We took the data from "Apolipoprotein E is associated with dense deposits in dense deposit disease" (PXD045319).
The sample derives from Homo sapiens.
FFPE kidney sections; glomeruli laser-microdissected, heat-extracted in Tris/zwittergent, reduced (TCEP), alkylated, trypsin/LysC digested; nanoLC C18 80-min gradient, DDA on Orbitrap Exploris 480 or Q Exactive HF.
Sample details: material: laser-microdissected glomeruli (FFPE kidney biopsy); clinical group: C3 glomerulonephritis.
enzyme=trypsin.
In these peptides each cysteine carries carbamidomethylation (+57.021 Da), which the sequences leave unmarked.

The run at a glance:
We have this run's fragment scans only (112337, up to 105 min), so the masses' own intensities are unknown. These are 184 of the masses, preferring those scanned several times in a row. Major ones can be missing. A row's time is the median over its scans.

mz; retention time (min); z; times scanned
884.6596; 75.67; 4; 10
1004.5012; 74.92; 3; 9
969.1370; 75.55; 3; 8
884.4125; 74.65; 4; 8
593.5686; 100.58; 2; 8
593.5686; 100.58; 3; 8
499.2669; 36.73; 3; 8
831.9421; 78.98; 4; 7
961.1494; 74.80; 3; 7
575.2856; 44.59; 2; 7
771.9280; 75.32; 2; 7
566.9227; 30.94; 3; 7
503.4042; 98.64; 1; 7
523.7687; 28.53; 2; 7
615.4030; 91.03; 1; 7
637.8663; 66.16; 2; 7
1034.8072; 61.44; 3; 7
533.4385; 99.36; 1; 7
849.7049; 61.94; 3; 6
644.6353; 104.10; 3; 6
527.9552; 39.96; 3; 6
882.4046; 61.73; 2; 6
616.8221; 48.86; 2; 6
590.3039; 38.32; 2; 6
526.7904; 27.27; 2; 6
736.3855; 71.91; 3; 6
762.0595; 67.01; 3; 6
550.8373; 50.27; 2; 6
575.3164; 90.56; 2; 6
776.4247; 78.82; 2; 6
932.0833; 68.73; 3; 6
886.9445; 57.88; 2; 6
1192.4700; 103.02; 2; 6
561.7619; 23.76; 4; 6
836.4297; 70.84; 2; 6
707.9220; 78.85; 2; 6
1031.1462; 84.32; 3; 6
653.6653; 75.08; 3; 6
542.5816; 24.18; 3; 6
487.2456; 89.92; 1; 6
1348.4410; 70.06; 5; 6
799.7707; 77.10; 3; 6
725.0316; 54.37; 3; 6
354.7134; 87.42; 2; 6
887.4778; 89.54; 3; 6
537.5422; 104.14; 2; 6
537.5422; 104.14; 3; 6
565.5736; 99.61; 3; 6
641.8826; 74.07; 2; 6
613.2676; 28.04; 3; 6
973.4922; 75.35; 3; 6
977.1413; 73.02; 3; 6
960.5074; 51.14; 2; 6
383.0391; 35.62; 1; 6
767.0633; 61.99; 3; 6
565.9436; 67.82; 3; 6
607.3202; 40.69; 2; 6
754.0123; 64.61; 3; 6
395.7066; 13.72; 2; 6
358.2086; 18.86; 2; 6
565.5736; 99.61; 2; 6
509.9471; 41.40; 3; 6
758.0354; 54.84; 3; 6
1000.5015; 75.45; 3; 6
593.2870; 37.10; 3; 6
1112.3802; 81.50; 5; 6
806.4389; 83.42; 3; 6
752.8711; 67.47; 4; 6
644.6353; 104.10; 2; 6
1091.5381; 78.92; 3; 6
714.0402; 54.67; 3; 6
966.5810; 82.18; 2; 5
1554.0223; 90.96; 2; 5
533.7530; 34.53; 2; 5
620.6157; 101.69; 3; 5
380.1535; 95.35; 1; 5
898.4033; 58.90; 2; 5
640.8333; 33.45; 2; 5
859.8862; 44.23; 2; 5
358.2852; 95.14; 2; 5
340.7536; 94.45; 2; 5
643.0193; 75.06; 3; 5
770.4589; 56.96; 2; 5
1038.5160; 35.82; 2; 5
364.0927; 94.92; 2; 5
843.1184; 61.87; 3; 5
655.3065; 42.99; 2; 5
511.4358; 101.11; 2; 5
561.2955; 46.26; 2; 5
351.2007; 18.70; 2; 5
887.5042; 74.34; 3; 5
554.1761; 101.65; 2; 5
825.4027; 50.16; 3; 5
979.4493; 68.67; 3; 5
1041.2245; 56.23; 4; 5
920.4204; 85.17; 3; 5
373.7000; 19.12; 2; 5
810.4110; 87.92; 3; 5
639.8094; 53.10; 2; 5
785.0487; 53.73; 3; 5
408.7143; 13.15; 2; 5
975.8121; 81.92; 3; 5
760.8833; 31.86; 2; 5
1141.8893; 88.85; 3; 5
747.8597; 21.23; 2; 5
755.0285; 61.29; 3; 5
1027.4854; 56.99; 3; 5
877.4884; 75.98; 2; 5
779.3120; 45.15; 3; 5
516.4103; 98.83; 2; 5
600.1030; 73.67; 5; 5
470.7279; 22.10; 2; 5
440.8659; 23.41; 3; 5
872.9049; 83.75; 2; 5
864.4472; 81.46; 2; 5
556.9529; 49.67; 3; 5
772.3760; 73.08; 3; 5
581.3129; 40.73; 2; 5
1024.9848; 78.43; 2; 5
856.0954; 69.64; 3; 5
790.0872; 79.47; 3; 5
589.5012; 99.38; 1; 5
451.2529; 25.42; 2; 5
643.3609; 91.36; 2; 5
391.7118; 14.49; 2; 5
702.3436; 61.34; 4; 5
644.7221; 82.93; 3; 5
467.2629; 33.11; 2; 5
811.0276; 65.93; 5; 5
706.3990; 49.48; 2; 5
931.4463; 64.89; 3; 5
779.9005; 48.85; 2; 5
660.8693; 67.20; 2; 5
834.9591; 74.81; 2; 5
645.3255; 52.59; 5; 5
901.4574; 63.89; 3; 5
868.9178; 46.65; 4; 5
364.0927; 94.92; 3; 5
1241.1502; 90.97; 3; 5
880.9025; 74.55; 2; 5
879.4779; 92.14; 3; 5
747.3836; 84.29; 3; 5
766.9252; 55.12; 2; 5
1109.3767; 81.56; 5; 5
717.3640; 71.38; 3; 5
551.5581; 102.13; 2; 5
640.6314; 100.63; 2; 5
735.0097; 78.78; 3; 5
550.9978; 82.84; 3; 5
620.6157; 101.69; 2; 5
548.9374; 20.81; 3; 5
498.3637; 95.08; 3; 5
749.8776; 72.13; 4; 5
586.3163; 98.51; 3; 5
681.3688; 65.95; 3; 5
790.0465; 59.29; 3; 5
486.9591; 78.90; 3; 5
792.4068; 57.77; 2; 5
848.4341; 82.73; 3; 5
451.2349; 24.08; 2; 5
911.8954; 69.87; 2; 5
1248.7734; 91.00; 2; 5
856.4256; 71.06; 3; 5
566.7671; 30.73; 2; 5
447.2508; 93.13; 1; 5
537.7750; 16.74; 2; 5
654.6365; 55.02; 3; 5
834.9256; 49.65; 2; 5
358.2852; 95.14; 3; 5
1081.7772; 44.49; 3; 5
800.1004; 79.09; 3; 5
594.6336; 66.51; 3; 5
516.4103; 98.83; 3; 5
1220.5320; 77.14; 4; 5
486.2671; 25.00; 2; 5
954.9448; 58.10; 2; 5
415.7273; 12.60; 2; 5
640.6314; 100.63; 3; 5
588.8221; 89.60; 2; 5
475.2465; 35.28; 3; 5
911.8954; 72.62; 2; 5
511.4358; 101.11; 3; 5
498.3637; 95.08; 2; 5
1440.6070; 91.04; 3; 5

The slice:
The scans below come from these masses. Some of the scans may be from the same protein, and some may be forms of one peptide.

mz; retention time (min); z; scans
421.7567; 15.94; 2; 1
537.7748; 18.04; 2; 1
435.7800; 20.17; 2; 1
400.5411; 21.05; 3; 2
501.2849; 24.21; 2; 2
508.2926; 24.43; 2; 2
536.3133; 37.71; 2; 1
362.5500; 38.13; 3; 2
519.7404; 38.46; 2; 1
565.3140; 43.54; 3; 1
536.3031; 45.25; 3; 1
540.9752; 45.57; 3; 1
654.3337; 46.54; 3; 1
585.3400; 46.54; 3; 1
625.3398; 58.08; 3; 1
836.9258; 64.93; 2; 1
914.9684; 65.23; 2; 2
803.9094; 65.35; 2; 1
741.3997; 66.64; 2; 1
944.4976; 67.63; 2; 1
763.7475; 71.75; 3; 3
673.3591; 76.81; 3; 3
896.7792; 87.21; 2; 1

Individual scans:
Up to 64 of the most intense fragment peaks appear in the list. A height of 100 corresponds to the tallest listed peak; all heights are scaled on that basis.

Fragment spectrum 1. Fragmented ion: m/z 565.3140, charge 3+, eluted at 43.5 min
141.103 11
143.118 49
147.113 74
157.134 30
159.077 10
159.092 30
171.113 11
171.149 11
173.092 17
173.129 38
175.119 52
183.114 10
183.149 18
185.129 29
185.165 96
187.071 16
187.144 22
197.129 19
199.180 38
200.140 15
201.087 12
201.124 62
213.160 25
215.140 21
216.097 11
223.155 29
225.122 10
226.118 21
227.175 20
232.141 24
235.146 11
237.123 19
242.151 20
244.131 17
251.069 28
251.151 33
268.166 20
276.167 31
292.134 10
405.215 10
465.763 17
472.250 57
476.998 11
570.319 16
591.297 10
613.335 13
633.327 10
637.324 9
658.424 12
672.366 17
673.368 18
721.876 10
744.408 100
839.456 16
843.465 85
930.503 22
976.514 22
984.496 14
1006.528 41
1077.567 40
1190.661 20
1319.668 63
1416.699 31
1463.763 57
Annotation: 147.113: y1 +K | 673.368: y6 | 744.408: y7 +A | 843.465: y8 +V | 1006.528: y9 +Y | 1077.567: y10 +A | 1190.661: y11 +L | 213.160: b2 +VI | 1463.763: y13-H2O | 185.165: a2 | 405.215: internal-IQY
Leading candidate: VIQYLAYVASSHKSK
Estimated confidence: high, 99%

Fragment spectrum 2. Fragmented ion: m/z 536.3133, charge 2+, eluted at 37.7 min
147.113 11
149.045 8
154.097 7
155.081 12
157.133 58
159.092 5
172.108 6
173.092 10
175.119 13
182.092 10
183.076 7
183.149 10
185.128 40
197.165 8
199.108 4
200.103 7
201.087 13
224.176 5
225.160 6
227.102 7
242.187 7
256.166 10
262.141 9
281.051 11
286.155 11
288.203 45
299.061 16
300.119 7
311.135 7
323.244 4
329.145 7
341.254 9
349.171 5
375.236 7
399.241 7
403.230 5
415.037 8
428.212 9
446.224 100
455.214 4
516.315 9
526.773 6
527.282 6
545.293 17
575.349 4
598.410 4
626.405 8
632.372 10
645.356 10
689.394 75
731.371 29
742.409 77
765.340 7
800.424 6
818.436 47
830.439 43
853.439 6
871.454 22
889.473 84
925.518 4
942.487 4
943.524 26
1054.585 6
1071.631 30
Annotation: 147.113: y1 +K | 262.141: y2 +D | 349.171: y3 +S | 446.224: y4 +P | 545.293: y5 +V | 731.371: y6 +W | 830.439: y7 +V | 943.524: y8 +L | 242.187: b2 +KL | 341.254: b3 +V | 626.405: b5 +WV | 925.518: b8 +PSD | 428.212: y4-H2O | 527.282: y5-H2O | 224.176: b2-H2O | 225.160: b2-NH3 | 323.244: b3-H2O | 598.410: a5 | 300.119: internal-PSD | 399.241: internal-LVW | 159.092: Imm-W
Leading candidate: KLVWVPSDK
Estimated confidence: high, 99%
Apparently also in the isolation window: QAEPELDLR/2 at m/z 535.78, with 175.119: y1 | 200.103: b2 | 288.203: y2 | 329.145: b3 | 403.230: y3 | 516.315: y4 | 645.356: y5 | 742.409: y6 | 871.454: y7 | 942.487: y8

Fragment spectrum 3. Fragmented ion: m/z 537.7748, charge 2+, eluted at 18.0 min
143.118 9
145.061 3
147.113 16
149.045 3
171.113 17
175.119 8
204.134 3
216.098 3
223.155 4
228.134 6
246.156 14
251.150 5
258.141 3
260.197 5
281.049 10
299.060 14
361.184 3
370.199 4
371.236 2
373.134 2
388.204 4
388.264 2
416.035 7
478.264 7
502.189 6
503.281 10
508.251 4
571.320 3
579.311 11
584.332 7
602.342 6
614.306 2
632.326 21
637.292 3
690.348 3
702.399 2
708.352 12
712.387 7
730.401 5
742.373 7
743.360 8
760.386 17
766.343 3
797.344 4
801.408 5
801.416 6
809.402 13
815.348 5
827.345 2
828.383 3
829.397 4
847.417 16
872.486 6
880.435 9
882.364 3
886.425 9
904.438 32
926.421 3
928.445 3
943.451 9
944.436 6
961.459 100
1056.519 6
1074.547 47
Annotation: 147.113: y1 +K | 260.197: y2 +I | 503.281: y4 +DQ | 632.326: y5 +E | 760.386: y6 +Q | 847.417: y7 +S | 904.438: y8 +G | 961.459: y9 +G | 171.113: b2 +LG | 228.134: b3 +G | 815.348: b8 | 928.445: b9 +I | 742.373: y6-H2O | 743.360: y6-NH3 | 829.397: y7-H2O | 886.425: y8-H2O | 943.451: y9-H2O | 944.436: y9-NH3 | 797.344: b8-H2O | 143.118: a2 | 1074.547: p | 145.061: internal-GS | 216.098: internal-SQ | 373.134: internal-QED
Leading candidate: LGGSQEDQIK
Estimated confidence: high, 99%

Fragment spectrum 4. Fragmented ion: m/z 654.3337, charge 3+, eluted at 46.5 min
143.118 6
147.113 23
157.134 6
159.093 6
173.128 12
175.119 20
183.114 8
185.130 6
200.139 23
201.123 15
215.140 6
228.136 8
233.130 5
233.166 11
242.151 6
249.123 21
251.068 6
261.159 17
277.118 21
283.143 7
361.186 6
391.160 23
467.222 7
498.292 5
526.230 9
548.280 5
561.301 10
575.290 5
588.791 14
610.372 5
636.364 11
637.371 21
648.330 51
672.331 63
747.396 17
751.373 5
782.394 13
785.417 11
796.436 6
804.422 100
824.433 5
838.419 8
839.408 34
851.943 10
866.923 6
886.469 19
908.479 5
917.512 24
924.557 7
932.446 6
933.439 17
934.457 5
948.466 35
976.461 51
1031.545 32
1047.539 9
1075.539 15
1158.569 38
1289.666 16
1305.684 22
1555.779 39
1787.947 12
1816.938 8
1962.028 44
Annotation: 147.113: y1 +K | 672.331: y6 | 785.417: y7 +I | 886.469: y8 +T | 782.394: b6 | 839.408: b7 +G | 976.461: b8 +H | 1075.539: b9 +V | 588.791: b10++ +T | 1289.666: b11 +I | 1158.569: b10-H2O | 948.466: a8 | 1047.539: a9 | 648.330: p-H2O+++ | 526.230: internal-PGQQD
Leading candidate: YRFLSN(deam)GHVTIPGQQDK
Estimated confidence: fairly high, 90%

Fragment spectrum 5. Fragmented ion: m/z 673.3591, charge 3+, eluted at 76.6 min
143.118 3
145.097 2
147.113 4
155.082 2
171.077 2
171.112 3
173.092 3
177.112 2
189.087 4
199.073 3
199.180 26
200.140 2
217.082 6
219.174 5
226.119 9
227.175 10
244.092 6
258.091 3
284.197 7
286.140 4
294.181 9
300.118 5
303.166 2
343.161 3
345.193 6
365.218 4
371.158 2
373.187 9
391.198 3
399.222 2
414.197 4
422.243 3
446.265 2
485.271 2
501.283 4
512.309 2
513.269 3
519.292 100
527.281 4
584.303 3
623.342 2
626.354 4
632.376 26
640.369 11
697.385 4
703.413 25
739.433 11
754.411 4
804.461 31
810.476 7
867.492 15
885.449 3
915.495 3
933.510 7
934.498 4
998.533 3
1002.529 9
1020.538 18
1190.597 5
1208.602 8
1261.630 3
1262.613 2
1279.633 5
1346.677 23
Annotation: 147.113: y1 +K | 294.181: y2 +F | 365.218: y3 +A | 422.243: y4 +G | 519.292: y5 +P | 632.376: y6 +L | 703.413: y7 +A | 804.461: y8 +T | 933.510: y9 +E | 1020.538: y10 +S | 1208.602: y12 +GM | 1279.633: y13 +A | 227.175: b2 +II | 284.197: b3 +G | 512.309: b5 +LD | 640.369: b6 +Q | 739.433: b7 +V | 810.476: b8 +A | 867.492: b9 +G | 998.533: b10 +M | 915.495: y9-H2O | 1002.529: y10-H2O | 1190.597: y12-H2O | 1261.630: y13-H2O | 1262.613: y13-NH3 | 623.342: b6-NH3 | 199.180: a2 | 143.118: internal-IG-CO | 145.097: internal-TA-CO | 155.082: internal-PG | 171.112: internal-IG | 173.092: internal-TA | 189.087: internal-SE-CO | 199.073: internal-SE-H2O | 217.082: internal-SE | 226.119: internal-PGA | 244.092: internal-DQ | 286.140: internal-GLD | 343.161: internal-DQV | 373.187: internal-PGAF | 399.222: internal-IGLD | 414.197: internal-GLDQ
Leading candidate: IIGLDQVAGMSETALPGAFK
Estimated confidence: high, 99%

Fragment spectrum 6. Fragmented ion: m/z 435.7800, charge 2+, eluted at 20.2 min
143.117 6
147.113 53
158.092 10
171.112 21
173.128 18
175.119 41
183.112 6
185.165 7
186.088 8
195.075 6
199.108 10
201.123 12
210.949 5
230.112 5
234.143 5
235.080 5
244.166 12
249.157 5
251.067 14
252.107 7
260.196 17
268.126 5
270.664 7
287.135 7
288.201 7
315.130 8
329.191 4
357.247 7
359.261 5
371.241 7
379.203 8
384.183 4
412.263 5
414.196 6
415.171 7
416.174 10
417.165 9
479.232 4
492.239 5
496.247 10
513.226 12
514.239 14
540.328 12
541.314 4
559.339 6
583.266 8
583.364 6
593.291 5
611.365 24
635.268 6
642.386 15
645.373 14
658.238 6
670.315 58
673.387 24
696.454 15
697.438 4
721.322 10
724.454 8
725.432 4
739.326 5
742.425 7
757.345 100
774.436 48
Annotation: 147.113: y1 +K | 260.196: y2 +L | 412.263: b4 | 540.328: b5 +Q | 270.664: b5++ | 611.365: b6 +A | 724.454: b7 +L | 583.364: a6 | 696.454: a7
Leading candidate: RAALQALK
Estimated confidence: low, 45%

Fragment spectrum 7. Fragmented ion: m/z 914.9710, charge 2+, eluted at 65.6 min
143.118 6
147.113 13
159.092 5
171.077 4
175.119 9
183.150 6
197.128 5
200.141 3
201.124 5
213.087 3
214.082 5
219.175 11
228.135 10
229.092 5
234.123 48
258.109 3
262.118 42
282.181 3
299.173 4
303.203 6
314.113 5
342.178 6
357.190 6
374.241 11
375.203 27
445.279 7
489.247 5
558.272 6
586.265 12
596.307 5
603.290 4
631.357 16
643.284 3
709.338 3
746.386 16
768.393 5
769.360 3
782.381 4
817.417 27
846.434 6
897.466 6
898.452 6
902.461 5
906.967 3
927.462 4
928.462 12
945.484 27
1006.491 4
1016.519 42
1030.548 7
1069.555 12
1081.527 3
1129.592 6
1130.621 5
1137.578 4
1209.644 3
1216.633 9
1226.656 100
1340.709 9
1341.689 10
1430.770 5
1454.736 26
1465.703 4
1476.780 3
Annotation: 147.113: y1 +K | 303.203: y2 +K(fo) | 374.241: y3 +A | 445.279: y4 +A | 631.357: y5 +W | 746.386: y6 +D | 817.417: y7 +A | 945.484: y8 +Q | 1016.519: y9 +A | 1226.656: y11 +PL | 1340.709: y12 +N | 1454.736: y13 +N | 262.118: b2 +NF | 375.203: b3 +I | 489.247: b4 +N | 603.290: b5 +N | 927.462: y8-H2O | 928.462: y8-NH3 | 357.190: b3-H2O | 586.265: b5-NH3 | 234.123: a2 | 200.141: internal-IN-CO | 228.135: internal-IN | 229.092: internal-NN | 282.181: internal-PLA | 299.173: internal-AAK(fo) | 342.178: internal-INN | 596.307: internal-PLAQAD | 159.092: Imm-W
Leading candidate: NFINNPLAQADWAAK(fo)K
Estimated confidence: fairly high, 90%

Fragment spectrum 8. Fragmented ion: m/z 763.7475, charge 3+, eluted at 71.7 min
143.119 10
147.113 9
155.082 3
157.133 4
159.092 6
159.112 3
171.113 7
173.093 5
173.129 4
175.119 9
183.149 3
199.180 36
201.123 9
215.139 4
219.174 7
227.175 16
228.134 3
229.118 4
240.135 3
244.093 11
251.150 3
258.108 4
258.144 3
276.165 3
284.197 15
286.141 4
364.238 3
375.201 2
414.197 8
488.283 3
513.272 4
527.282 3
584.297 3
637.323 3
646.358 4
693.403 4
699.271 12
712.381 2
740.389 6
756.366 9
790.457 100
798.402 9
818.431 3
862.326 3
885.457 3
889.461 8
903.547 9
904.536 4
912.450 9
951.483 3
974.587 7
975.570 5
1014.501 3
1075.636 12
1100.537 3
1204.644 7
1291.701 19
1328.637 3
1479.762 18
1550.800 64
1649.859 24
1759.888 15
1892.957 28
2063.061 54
Compared with scan 5, this peptide measures about 271.17 Da heavier. Recurring here: that scan's b2 and b3. Shifted by that mass: scan 5's y4 to 693.403 (y6 here), y5 to 790.457 (y7 here), y6 to 903.547 (y8 here), y7 to 974.587 (y9 here), y8 to 1075.636 (y10 here).
Annotation: 175.119: y1 +R | 276.165: y2 +T | 693.403: y6 | 790.457: y7 +P | 903.547: y8 +L | 974.587: y9 +A | 1075.636: y10 +T | 1291.701: y12 +SE | 646.358: y12++ | 1479.762: y14 +GM | 740.389: y14++ | 1550.800: y15 +A | 1649.859: y16 +V | 889.461: y17++ +Q | 1892.957: y18 +D | 2063.061: y20 +GL | 227.175: b2 +II | 284.197: b3 +G | 1759.888: y17-H2O | 199.180: a2 | 143.119: internal-IG-CO | 155.082: internal-PG | 171.113: internal-IG | 173.093: internal-TA | 201.123: internal-LD-CO | 228.134: internal-QV | 229.118: internal-LD | 244.093: internal-DQ | 286.141: internal-GLD | 414.197: internal-GLDQ
Leading candidate: IIGLDQVAGMSETALPGAFK(me)TR
Estimated confidence: fairly high, 85%

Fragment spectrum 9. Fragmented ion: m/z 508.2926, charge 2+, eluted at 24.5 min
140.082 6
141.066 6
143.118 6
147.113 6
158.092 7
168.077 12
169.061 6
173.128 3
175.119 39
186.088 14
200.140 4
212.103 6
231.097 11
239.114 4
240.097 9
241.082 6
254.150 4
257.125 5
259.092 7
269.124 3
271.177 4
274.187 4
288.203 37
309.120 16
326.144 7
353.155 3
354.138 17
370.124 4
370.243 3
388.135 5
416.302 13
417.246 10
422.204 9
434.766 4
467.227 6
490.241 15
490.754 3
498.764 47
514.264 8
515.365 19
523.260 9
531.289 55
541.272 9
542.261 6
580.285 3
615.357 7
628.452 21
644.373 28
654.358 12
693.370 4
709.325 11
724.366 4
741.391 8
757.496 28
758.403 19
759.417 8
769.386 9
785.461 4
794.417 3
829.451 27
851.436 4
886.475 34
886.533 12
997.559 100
Annotation: 175.119: y1 +R | 274.187: y2 +V | 416.302: y3 +K(me) | 515.365: y4 +V | 628.452: y5 +L | 757.496: y6 +E | 886.533: y7 +E | 259.092: b2 +EE | 388.135: b3 +E | 158.092: y1-NH3 | 370.243: y6-H2O++ | 434.766: y7-H2O++ | 241.082: b2-H2O | 370.124: b3-H2O | 231.097: a2
Leading candidate: EEELVK(me)VR
Estimated confidence: medium, 65%

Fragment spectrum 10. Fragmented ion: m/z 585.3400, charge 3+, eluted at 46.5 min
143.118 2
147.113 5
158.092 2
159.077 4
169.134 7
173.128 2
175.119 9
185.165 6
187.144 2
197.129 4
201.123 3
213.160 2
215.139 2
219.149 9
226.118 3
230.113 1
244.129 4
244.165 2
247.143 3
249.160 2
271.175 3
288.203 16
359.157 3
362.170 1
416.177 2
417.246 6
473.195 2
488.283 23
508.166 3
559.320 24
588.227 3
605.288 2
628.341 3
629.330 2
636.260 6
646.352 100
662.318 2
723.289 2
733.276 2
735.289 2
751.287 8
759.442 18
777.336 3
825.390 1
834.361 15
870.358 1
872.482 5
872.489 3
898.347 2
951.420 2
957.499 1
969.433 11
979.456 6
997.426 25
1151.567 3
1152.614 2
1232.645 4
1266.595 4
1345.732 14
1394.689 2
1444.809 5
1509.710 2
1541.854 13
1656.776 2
Annotation: 147.113: y1 +K | 1232.645: y12 | 1345.732: y13 +L | 1444.809: y14 +V | 1541.854: y15 +P | 213.160: b2 +LV | 185.165: a2
Leading candidate: LVPVLSAK(me)AAQASDLEK
Estimated confidence: very low, 25%

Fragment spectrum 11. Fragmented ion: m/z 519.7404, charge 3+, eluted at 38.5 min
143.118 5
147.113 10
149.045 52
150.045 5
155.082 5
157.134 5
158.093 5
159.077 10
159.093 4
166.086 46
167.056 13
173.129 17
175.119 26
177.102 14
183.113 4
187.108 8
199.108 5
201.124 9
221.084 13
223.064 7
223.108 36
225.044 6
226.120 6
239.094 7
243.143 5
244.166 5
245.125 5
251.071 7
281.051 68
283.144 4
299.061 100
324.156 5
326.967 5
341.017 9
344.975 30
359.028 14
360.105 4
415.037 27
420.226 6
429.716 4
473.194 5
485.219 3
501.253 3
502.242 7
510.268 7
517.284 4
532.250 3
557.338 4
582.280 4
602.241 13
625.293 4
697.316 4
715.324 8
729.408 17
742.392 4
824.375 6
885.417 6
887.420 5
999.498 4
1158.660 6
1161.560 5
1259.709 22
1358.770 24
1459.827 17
Annotation: nothing assigned
Leading candidate: none found

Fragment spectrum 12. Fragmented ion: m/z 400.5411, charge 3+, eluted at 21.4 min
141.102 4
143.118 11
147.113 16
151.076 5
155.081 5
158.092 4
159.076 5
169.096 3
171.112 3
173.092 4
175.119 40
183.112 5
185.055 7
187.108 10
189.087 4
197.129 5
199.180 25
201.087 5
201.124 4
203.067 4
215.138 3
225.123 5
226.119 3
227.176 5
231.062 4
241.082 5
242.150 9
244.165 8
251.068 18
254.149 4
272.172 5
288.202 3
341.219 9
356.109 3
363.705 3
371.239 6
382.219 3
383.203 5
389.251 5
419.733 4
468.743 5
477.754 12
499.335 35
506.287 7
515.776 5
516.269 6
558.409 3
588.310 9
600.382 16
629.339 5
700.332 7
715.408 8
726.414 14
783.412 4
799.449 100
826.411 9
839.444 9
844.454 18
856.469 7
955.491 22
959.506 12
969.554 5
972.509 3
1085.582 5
Annotation: 147.113: y1 +K | 244.165: y2 +P | 341.219: y3 +P | 171.112: y3++ | 856.469: y7 | 969.554: y8 +I | 231.062: b2 +DD | 839.444: y7-NH3 | 203.067: a2
Leading candidate: DDIQK(me)MNPPK
Estimated confidence: very low, 35%

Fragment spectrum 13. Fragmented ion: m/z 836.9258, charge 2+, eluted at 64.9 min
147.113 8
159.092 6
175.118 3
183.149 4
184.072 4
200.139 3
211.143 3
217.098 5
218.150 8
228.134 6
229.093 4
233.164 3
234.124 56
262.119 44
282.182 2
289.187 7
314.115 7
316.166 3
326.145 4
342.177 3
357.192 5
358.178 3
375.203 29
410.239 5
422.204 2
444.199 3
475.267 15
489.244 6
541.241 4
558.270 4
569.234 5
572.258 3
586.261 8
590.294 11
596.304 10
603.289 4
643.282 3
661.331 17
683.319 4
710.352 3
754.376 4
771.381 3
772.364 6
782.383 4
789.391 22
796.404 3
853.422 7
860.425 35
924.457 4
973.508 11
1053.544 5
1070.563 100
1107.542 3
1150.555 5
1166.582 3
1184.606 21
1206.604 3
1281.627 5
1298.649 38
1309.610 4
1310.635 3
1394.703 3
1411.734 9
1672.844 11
Relative to scan 7, this peptide measures about 156.09 Da lighter. Recurring here: scan 7's b2, b3, b4, b5 and y1. Shifted by that mass: scan 7's y3 to 218.150 (y2 here), y4 to 289.187 (y3 here), y5 to 475.267 (y4 here), y6 to 590.294 (y5 here), y7 to 661.331 (y6 here).
Annotation: 147.113: y1 +K | 218.150: y2 +A | 289.187: y3 +A | 475.267: y4 +W | 590.294: y5 +D | 661.331: y6 +A | 789.391: y7 +Q | 860.425: y8 +A | 973.508: y9 +L | 1070.563: y10 +P | 1184.606: y11 +N | 1298.649: y12 +N | 1411.734: y13 +I | 262.119: b2 +NF | 375.203: b3 +I | 489.244: b4 +N | 603.289: b5 +N | 200.139: y2-H2O | 771.381: y7-H2O | 772.364: y7-NH3 | 422.204: y8-NH3++ | 1053.544: y10-NH3 | 1281.627: y12-NH3 | 1394.703: y13-NH3 | 357.192: b3-H2O | 358.178: b3-NH3 | 586.261: b5-NH3 | 683.319: b6-NH3 | 796.404: b7-NH3 | 234.124: a2 | 1672.844: p | 183.149: internal-PL-CO | 211.143: internal-PL | 228.134: internal-IN | 229.093: internal-NN | 282.182: internal-PLA | 326.145: internal-NNP | 342.177: internal-INN | 410.239: internal-PLAQ | 596.304: internal-PLAQAD | 159.092: Imm-W
Leading candidate: NFINNPLAQADWAAK
Estimated confidence: high, 99%

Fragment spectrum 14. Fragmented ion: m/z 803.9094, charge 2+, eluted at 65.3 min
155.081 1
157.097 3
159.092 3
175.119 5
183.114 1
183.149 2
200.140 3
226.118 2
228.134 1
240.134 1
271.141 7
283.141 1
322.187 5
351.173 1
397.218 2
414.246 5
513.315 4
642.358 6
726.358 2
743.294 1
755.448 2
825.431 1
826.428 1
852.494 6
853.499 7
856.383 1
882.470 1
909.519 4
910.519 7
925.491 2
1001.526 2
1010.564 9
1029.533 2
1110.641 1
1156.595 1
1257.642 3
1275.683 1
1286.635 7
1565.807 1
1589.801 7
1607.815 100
Annotation: 175.119: y1 +R | 322.187: y2 +F | 726.358: y5 +FQE | 825.431: y6 +V | 1156.595: b10
Leading candidate: (pyro)-QGFPNRVVFQEFR
Estimated confidence: fairly high, 90%
Apparently also in the isolation window: GVNIGGAGSYIYEKPLAEGPQVTGPIEVPAAR/4 at m/z 803.43, with 157.097: b2 | 271.141: b3 | 414.246: y4 | 513.315: y5 | 642.358: y6 | 755.448: y7 | 852.494: y8 | 909.519: y9 | 1010.564: y10

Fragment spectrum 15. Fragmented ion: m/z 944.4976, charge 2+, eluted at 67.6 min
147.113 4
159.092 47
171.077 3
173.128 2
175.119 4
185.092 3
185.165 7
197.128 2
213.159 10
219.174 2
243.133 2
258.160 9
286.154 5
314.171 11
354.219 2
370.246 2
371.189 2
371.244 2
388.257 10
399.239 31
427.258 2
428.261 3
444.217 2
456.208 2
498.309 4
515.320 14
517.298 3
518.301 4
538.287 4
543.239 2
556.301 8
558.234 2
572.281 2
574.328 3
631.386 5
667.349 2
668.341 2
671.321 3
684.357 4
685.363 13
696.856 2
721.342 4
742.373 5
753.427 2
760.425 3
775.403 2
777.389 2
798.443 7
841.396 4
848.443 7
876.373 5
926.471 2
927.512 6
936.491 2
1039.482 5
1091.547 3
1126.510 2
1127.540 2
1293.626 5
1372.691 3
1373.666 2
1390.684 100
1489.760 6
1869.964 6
Annotation: 147.113: y1 +K | 515.320: y5 | 848.443: y8 +GFE | 1293.626: y12 | 1390.684: y13 +P | 1489.760: y14 +V | 213.159: b2 +LV | 399.239: b3 +W | 498.309: b4 +V | 1373.666: b12 | 1372.691: y13-H2O | 936.491: b8-NH3 | 185.165: a2 | 371.244: a3 | 185.092: internal-PS | 197.128: internal-VP | 258.160: internal-VW-CO | 286.154: internal-VW | 456.208: internal-PSDK(fo) | 543.239: internal-PSDK(fo)S | 159.092: Imm-W
Leading candidate: LVWVPSDK(fo)SGFEPASLK
Estimated confidence: low, 40%

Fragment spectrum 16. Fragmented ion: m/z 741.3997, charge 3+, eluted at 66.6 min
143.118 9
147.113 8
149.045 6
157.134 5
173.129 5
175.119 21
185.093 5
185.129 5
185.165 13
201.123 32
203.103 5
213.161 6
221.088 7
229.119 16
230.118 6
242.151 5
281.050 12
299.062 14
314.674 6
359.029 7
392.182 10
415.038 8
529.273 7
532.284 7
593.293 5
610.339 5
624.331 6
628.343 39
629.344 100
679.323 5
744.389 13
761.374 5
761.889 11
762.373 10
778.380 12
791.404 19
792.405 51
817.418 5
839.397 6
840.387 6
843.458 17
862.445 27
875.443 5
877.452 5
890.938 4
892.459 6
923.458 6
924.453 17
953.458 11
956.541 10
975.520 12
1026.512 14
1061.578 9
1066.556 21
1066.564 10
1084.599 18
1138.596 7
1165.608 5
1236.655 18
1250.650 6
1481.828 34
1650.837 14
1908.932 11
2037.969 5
Annotation: 147.113: y1 +K | 529.273: y5 | 628.343: y6 +V | 314.674: y6++ | 791.404: y7 +Y | 862.445: y8 +A | 975.520: y9 +L | 1138.596: y10 +Y | 744.389: b6 | 843.458: b7 +V | 956.541: b8 +I | 1084.599: b9 +Q | 624.331: b10++ +Y | 203.103: a2 | 143.118: Imm-K(ac)
Leading candidate: TENTKK(ac)VIQYLAYVASSHK
Estimated confidence: medium, 65%
Alternatives: TENTK(ac)KVIQYLAYVASSHK [very low, 10%]; (ac)-TENTKKVIQYLAYVASSHK [very low, 10%]

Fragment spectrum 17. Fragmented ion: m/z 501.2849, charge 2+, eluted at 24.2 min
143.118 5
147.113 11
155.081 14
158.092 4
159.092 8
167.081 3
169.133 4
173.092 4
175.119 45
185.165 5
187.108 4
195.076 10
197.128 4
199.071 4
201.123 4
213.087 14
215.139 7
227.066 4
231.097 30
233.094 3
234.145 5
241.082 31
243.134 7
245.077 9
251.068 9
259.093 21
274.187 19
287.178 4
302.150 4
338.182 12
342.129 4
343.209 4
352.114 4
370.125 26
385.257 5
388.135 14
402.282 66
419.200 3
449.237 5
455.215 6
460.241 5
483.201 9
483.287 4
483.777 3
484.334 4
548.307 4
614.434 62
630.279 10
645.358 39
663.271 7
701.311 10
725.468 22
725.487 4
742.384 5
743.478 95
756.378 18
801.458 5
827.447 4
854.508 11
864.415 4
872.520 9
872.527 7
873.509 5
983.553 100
Annotation: 175.119: y1 +R | 274.187: y2 +V | 402.282: y3 +K | 614.434: y5 +LV | 743.478: y6 +E | 872.520: y7 +E | 259.093: b2 +EE | 388.135: b3 +E | 827.447: b7 | 158.092: y1-NH3 | 385.257: y3-NH3 | 725.468: y6-H2O | 854.508: y7-H2O | 241.082: b2-H2O | 370.125: b3-H2O | 231.097: a2 | 215.139: internal-EL-CO | 243.134: internal-EL
Leading candidate: EEELVKVR
Estimated confidence: high, 99%

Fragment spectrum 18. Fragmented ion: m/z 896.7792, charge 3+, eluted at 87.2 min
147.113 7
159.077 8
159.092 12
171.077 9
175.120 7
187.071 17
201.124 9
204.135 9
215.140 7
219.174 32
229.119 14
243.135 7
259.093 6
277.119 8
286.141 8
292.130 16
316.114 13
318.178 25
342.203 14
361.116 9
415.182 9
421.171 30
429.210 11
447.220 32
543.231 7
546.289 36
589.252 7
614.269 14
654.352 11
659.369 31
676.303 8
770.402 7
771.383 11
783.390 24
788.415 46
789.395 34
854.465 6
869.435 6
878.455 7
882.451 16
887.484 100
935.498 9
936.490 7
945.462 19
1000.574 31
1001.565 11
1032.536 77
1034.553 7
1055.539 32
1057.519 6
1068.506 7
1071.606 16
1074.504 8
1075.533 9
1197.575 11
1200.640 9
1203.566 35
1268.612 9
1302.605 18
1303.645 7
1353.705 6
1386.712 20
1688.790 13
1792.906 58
Annotation: 147.113: y1 +K | 204.135: y2 +G | 318.178: y3 +N | 447.220: y4 +E | 546.289: y5 +V | 659.369: y6 +L | 788.415: y7 +E | 887.484: y8 +V | 1000.574: y9 +I | 1071.606: y10 +A | 1200.640: y11 +E | 1386.712: y13 +GE | 292.130: b3 +SGF | 421.171: b4 +E | 589.252: b6 +PA | 676.303: b7 +S | 945.462: b9 +LK(fo) | 1074.504: b10 +E | 1203.566: b11 +E | 1302.605: b12 +V | 1688.790: b16 | 429.210: y4-H2O | 770.402: y7-H2O | 771.383: y7-NH3 | 159.077: internal-AS | 187.071: internal-GE | 201.124: internal-SL | 215.140: internal-EL-CO | 229.119: internal-EV | 243.135: internal-EL | 259.093: internal-EE | 277.119: internal-FE | 286.141: internal-K(fo)E | 316.114: internal-GEE | 342.203: internal-IVE | 415.182: internal-K(fo)EE
Leading candidate: SGFEPASLK(fo)EEVGEEAIVELVENGK
Estimated confidence: fairly high, 85%

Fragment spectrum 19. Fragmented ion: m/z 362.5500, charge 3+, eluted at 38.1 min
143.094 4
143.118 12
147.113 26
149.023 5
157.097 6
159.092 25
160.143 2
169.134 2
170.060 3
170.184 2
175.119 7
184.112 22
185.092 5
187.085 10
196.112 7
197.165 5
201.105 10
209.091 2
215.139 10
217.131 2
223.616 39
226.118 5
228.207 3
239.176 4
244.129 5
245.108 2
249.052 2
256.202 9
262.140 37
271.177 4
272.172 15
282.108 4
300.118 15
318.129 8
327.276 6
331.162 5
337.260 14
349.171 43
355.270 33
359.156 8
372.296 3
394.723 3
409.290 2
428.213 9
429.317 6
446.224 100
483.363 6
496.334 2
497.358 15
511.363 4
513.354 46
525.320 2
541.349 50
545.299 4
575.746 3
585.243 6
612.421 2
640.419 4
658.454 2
Compared with scan 2, the neutral mass is about 14.02 Da heavier. Recurring here: that scan's y1, y2, y3 and y4. Moved by the same mass: scan 2's b2 to 256.202, b3 to 355.270, b5 to 640.419.
Annotation: 147.113: y1 +K | 262.140: y2 +D | 349.171: y3 +S | 446.224: y4 +P | 223.616: y4++ | 256.202: b2 +K(me)L | 355.270: b3 +V | 541.349: b4 +W | 271.177: b4++ | 640.419: b5 +V | 244.129: y2-H2O | 331.162: y3-H2O | 428.213: y4-H2O | 239.176: b2-NH3 | 337.260: b3-H2O | 169.134: b3-H2O++ | 228.207: a2 | 327.276: a3 | 513.354: a4 | 612.421: a5 | 157.097: internal-PS-CO | 185.092: internal-PS | 282.108: internal-PSD-H2O | 300.118: internal-PSD | 159.092: Imm-W
Leading candidate: K(me)LVWVPSDK
Estimated confidence: fairly high, 90%

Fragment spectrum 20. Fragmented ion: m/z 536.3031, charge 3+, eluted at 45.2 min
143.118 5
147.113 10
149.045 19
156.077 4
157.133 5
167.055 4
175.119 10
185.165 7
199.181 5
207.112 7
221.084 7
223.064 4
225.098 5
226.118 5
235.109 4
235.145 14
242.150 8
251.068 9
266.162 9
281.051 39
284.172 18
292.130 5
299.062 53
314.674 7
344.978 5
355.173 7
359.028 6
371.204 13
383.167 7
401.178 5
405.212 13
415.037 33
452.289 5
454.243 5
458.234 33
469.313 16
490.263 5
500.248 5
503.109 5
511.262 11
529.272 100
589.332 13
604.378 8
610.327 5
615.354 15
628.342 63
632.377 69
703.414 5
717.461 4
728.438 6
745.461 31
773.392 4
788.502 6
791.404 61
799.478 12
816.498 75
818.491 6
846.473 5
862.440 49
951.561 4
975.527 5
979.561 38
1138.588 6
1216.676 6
Annotation: 147.113: y1 +K | 284.172: y2 +H | 371.204: y3 +S | 458.234: y4 +S | 529.272: y5 +A | 628.342: y6 +V | 314.674: y6++ | 791.404: y7 +Y | 862.440: y8 +A | 975.527: y9 +L | 1138.588: y10 +Y | 469.313: b4 | 632.377: b5 +Y | 745.461: b6 +L | 816.498: b7 +A | 979.561: b8 +Y | 266.162: y2-H2O | 511.262: y5-H2O | 610.327: y6-H2O | 773.392: y7-H2O | 452.289: b4-NH3 | 615.354: b5-NH3 | 728.438: b6-NH3 | 799.478: b7-NH3 | 604.378: a5 | 717.461: a6 | 788.502: a7 | 951.561: a8 | 207.112: internal-AY-CO | 225.098: internal-SH | 235.109: internal-AY | 242.150: internal-IQ | 292.130: internal-QY | 383.167: internal-ASSH | 405.212: internal-IQY
Leading candidate: KVIQYLAYVASSHK
Estimated confidence: high, 99%

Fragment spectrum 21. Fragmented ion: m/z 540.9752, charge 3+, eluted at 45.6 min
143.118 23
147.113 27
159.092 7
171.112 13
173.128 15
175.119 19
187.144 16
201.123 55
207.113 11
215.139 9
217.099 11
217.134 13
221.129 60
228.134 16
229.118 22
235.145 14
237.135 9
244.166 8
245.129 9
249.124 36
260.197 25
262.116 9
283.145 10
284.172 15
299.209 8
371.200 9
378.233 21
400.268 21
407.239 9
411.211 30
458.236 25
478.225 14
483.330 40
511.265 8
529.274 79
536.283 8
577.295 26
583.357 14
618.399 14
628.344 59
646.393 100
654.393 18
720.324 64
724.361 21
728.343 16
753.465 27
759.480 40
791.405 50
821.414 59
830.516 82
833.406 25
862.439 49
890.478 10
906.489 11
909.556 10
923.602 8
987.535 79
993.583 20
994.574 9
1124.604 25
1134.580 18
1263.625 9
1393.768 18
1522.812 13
Against scan 20, this peptide measures about 14.02 Da heavier. Shared peaks include that scan's y1, y2, y3, y4, y5, y6, y7 and y8. Moved by the same mass: that scan's b4 to 483.330, b5 to 646.393, b6 to 759.480, b7 to 830.516, b8 to 993.583.
Annotation: 147.113: y1 +K | 284.172: y2 +H | 371.200: y3 +S | 458.236: y4 +S | 529.274: y5 +A | 628.344: y6 +V | 791.405: y7 +Y | 862.439: y8 +A | 483.330: b4 | 646.393: b5 +Y | 759.480: b6 +L | 830.516: b7 +A | 993.583: b8 +Y | 511.265: y5-H2O | 618.399: a5
Leading candidate: K(me)VIQYLAYVASSHK
Estimated confidence: fairly high, 90%

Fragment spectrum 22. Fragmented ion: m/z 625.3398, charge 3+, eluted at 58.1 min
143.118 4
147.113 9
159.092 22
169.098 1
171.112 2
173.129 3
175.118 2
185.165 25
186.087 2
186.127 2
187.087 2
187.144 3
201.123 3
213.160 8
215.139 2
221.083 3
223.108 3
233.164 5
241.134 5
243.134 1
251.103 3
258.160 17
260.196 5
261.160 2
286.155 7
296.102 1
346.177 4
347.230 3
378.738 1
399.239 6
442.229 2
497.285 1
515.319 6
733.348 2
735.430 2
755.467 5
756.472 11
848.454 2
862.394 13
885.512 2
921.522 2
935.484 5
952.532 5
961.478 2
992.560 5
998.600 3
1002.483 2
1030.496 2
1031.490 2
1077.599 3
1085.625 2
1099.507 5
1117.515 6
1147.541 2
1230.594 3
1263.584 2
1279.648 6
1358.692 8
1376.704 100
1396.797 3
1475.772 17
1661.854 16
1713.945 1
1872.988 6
Annotation: 147.113: y1 +K | 260.196: y2 +L | 347.230: y3 +S | 515.319: y5 +PA | 258.160: y5++ | 848.454: y8 +GFE | 935.484: y9 +S | 1077.599: y10 +K(me) | 1279.648: y12 +SD | 1376.704: y13 +P | 1475.772: y14 +V | 1661.854: y15 +W | 213.160: b2 +LV | 399.239: b3 +W | 201.123: y4-NH3++ | 1358.692: y13-H2O | 921.522: b8-H2O | 185.165: a2 | 169.098: internal-PA | 286.155: internal-VW | 442.229: internal-PSDK(me) | 159.092: Imm-W
Leading candidate: LVWVPSDK(me)SGFEPASLK
Estimated confidence: fairly high, 90%

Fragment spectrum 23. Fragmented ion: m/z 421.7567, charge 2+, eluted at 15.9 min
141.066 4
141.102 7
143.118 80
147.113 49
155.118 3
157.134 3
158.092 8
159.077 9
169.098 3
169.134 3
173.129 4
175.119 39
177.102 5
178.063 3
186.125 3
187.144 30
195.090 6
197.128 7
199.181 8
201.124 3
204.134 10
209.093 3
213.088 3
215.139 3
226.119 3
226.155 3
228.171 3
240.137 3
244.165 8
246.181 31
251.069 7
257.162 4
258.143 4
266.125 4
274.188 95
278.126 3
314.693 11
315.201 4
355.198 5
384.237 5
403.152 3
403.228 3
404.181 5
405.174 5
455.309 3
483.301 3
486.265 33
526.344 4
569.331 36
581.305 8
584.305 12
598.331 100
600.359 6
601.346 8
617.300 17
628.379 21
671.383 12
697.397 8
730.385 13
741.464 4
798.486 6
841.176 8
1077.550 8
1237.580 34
Annotation: 175.119: y1 +R | 274.188: y2 +V | 403.228: y3 +E | 628.379: y5 +KP | 314.693: y5++ | 741.464: y6 +L | 215.139: b2 +TL | 569.331: b5 +KPE | 158.092: y1-NH3 | 257.162: y2-NH3 | 197.128: b2-H2O | 187.144: a2 | 355.198: internal-KPE
Leading candidate: TLKPEVR
Estimated confidence: medium, 70%

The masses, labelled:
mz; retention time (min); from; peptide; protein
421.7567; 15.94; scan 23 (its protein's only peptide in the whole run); TLKPEVR (uncertain); PIAS4, if the peptide is right (rests on one peptide)
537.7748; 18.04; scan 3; LGGSQEDQIK; TALDO1
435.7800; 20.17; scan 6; RAALQALK (only a guess); CHMP4B (or a close relative), if the peptide is right
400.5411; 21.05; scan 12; DDIQK(me)MNPPK (only a guess); MYH9 (or a close relative), if the peptide is right
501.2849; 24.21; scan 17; EEELVKVR; MYH9
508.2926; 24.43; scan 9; EEELVK(me)VR (uncertain); MYH9, if the peptide is right
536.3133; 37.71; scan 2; KLVWVPSDK; MYH9
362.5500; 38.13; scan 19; K(me)LVWVPSDK; MYH9
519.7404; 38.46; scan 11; unassigned; -
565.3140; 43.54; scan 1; VIQYLAYVASSHKSK; MYH9
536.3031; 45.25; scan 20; KVIQYLAYVASSHK; MYH9
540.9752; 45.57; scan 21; K(me)VIQYLAYVASSHK; MYH9
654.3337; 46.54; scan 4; YRFLSN(deam)GHVTIPGQQDK; MYH9
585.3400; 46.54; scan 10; LVPVLSAK(me)AAQASDLEK (only a guess); TALDO1, if the peptide is right
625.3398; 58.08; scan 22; LVWVPSDK(me)SGFEPASLK; MYH9
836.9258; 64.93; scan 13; NFINNPLAQADWAAK; MYH9
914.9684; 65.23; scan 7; NFINNPLAQADWAAK(fo)K; MYH9
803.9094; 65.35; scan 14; (pyro)-QGFPNRVVFQEFR; MYH9
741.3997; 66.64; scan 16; TENTKK(ac)VIQYLAYVASSHK (site uncertain); MYH9
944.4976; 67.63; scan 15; LVWVPSDK(fo)SGFEPASLK (only a guess); MYH9, if the peptide is right
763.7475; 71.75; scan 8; IIGLDQVAGMSETALPGAFK(me)TR; MYH9
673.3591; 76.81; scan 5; IIGLDQVAGMSETALPGAFK; MYH9
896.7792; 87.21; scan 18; SGFEPASLK(fo)EEVGEEAIVELVENGK; MYH9

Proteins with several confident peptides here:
- Scans 1, 2, 4, 5, 7, 8, 13, 14, 16, 17, 18, 19, 20, 21 and 22: 13 peptides of Myosin-9 (MYH9, P35579). These scans cover residues 15-63, 181-201, 300-316, 618-639, 706-718 and 851-858 of its 1960 residues. Scans 9, 12 and 15 may belong here too.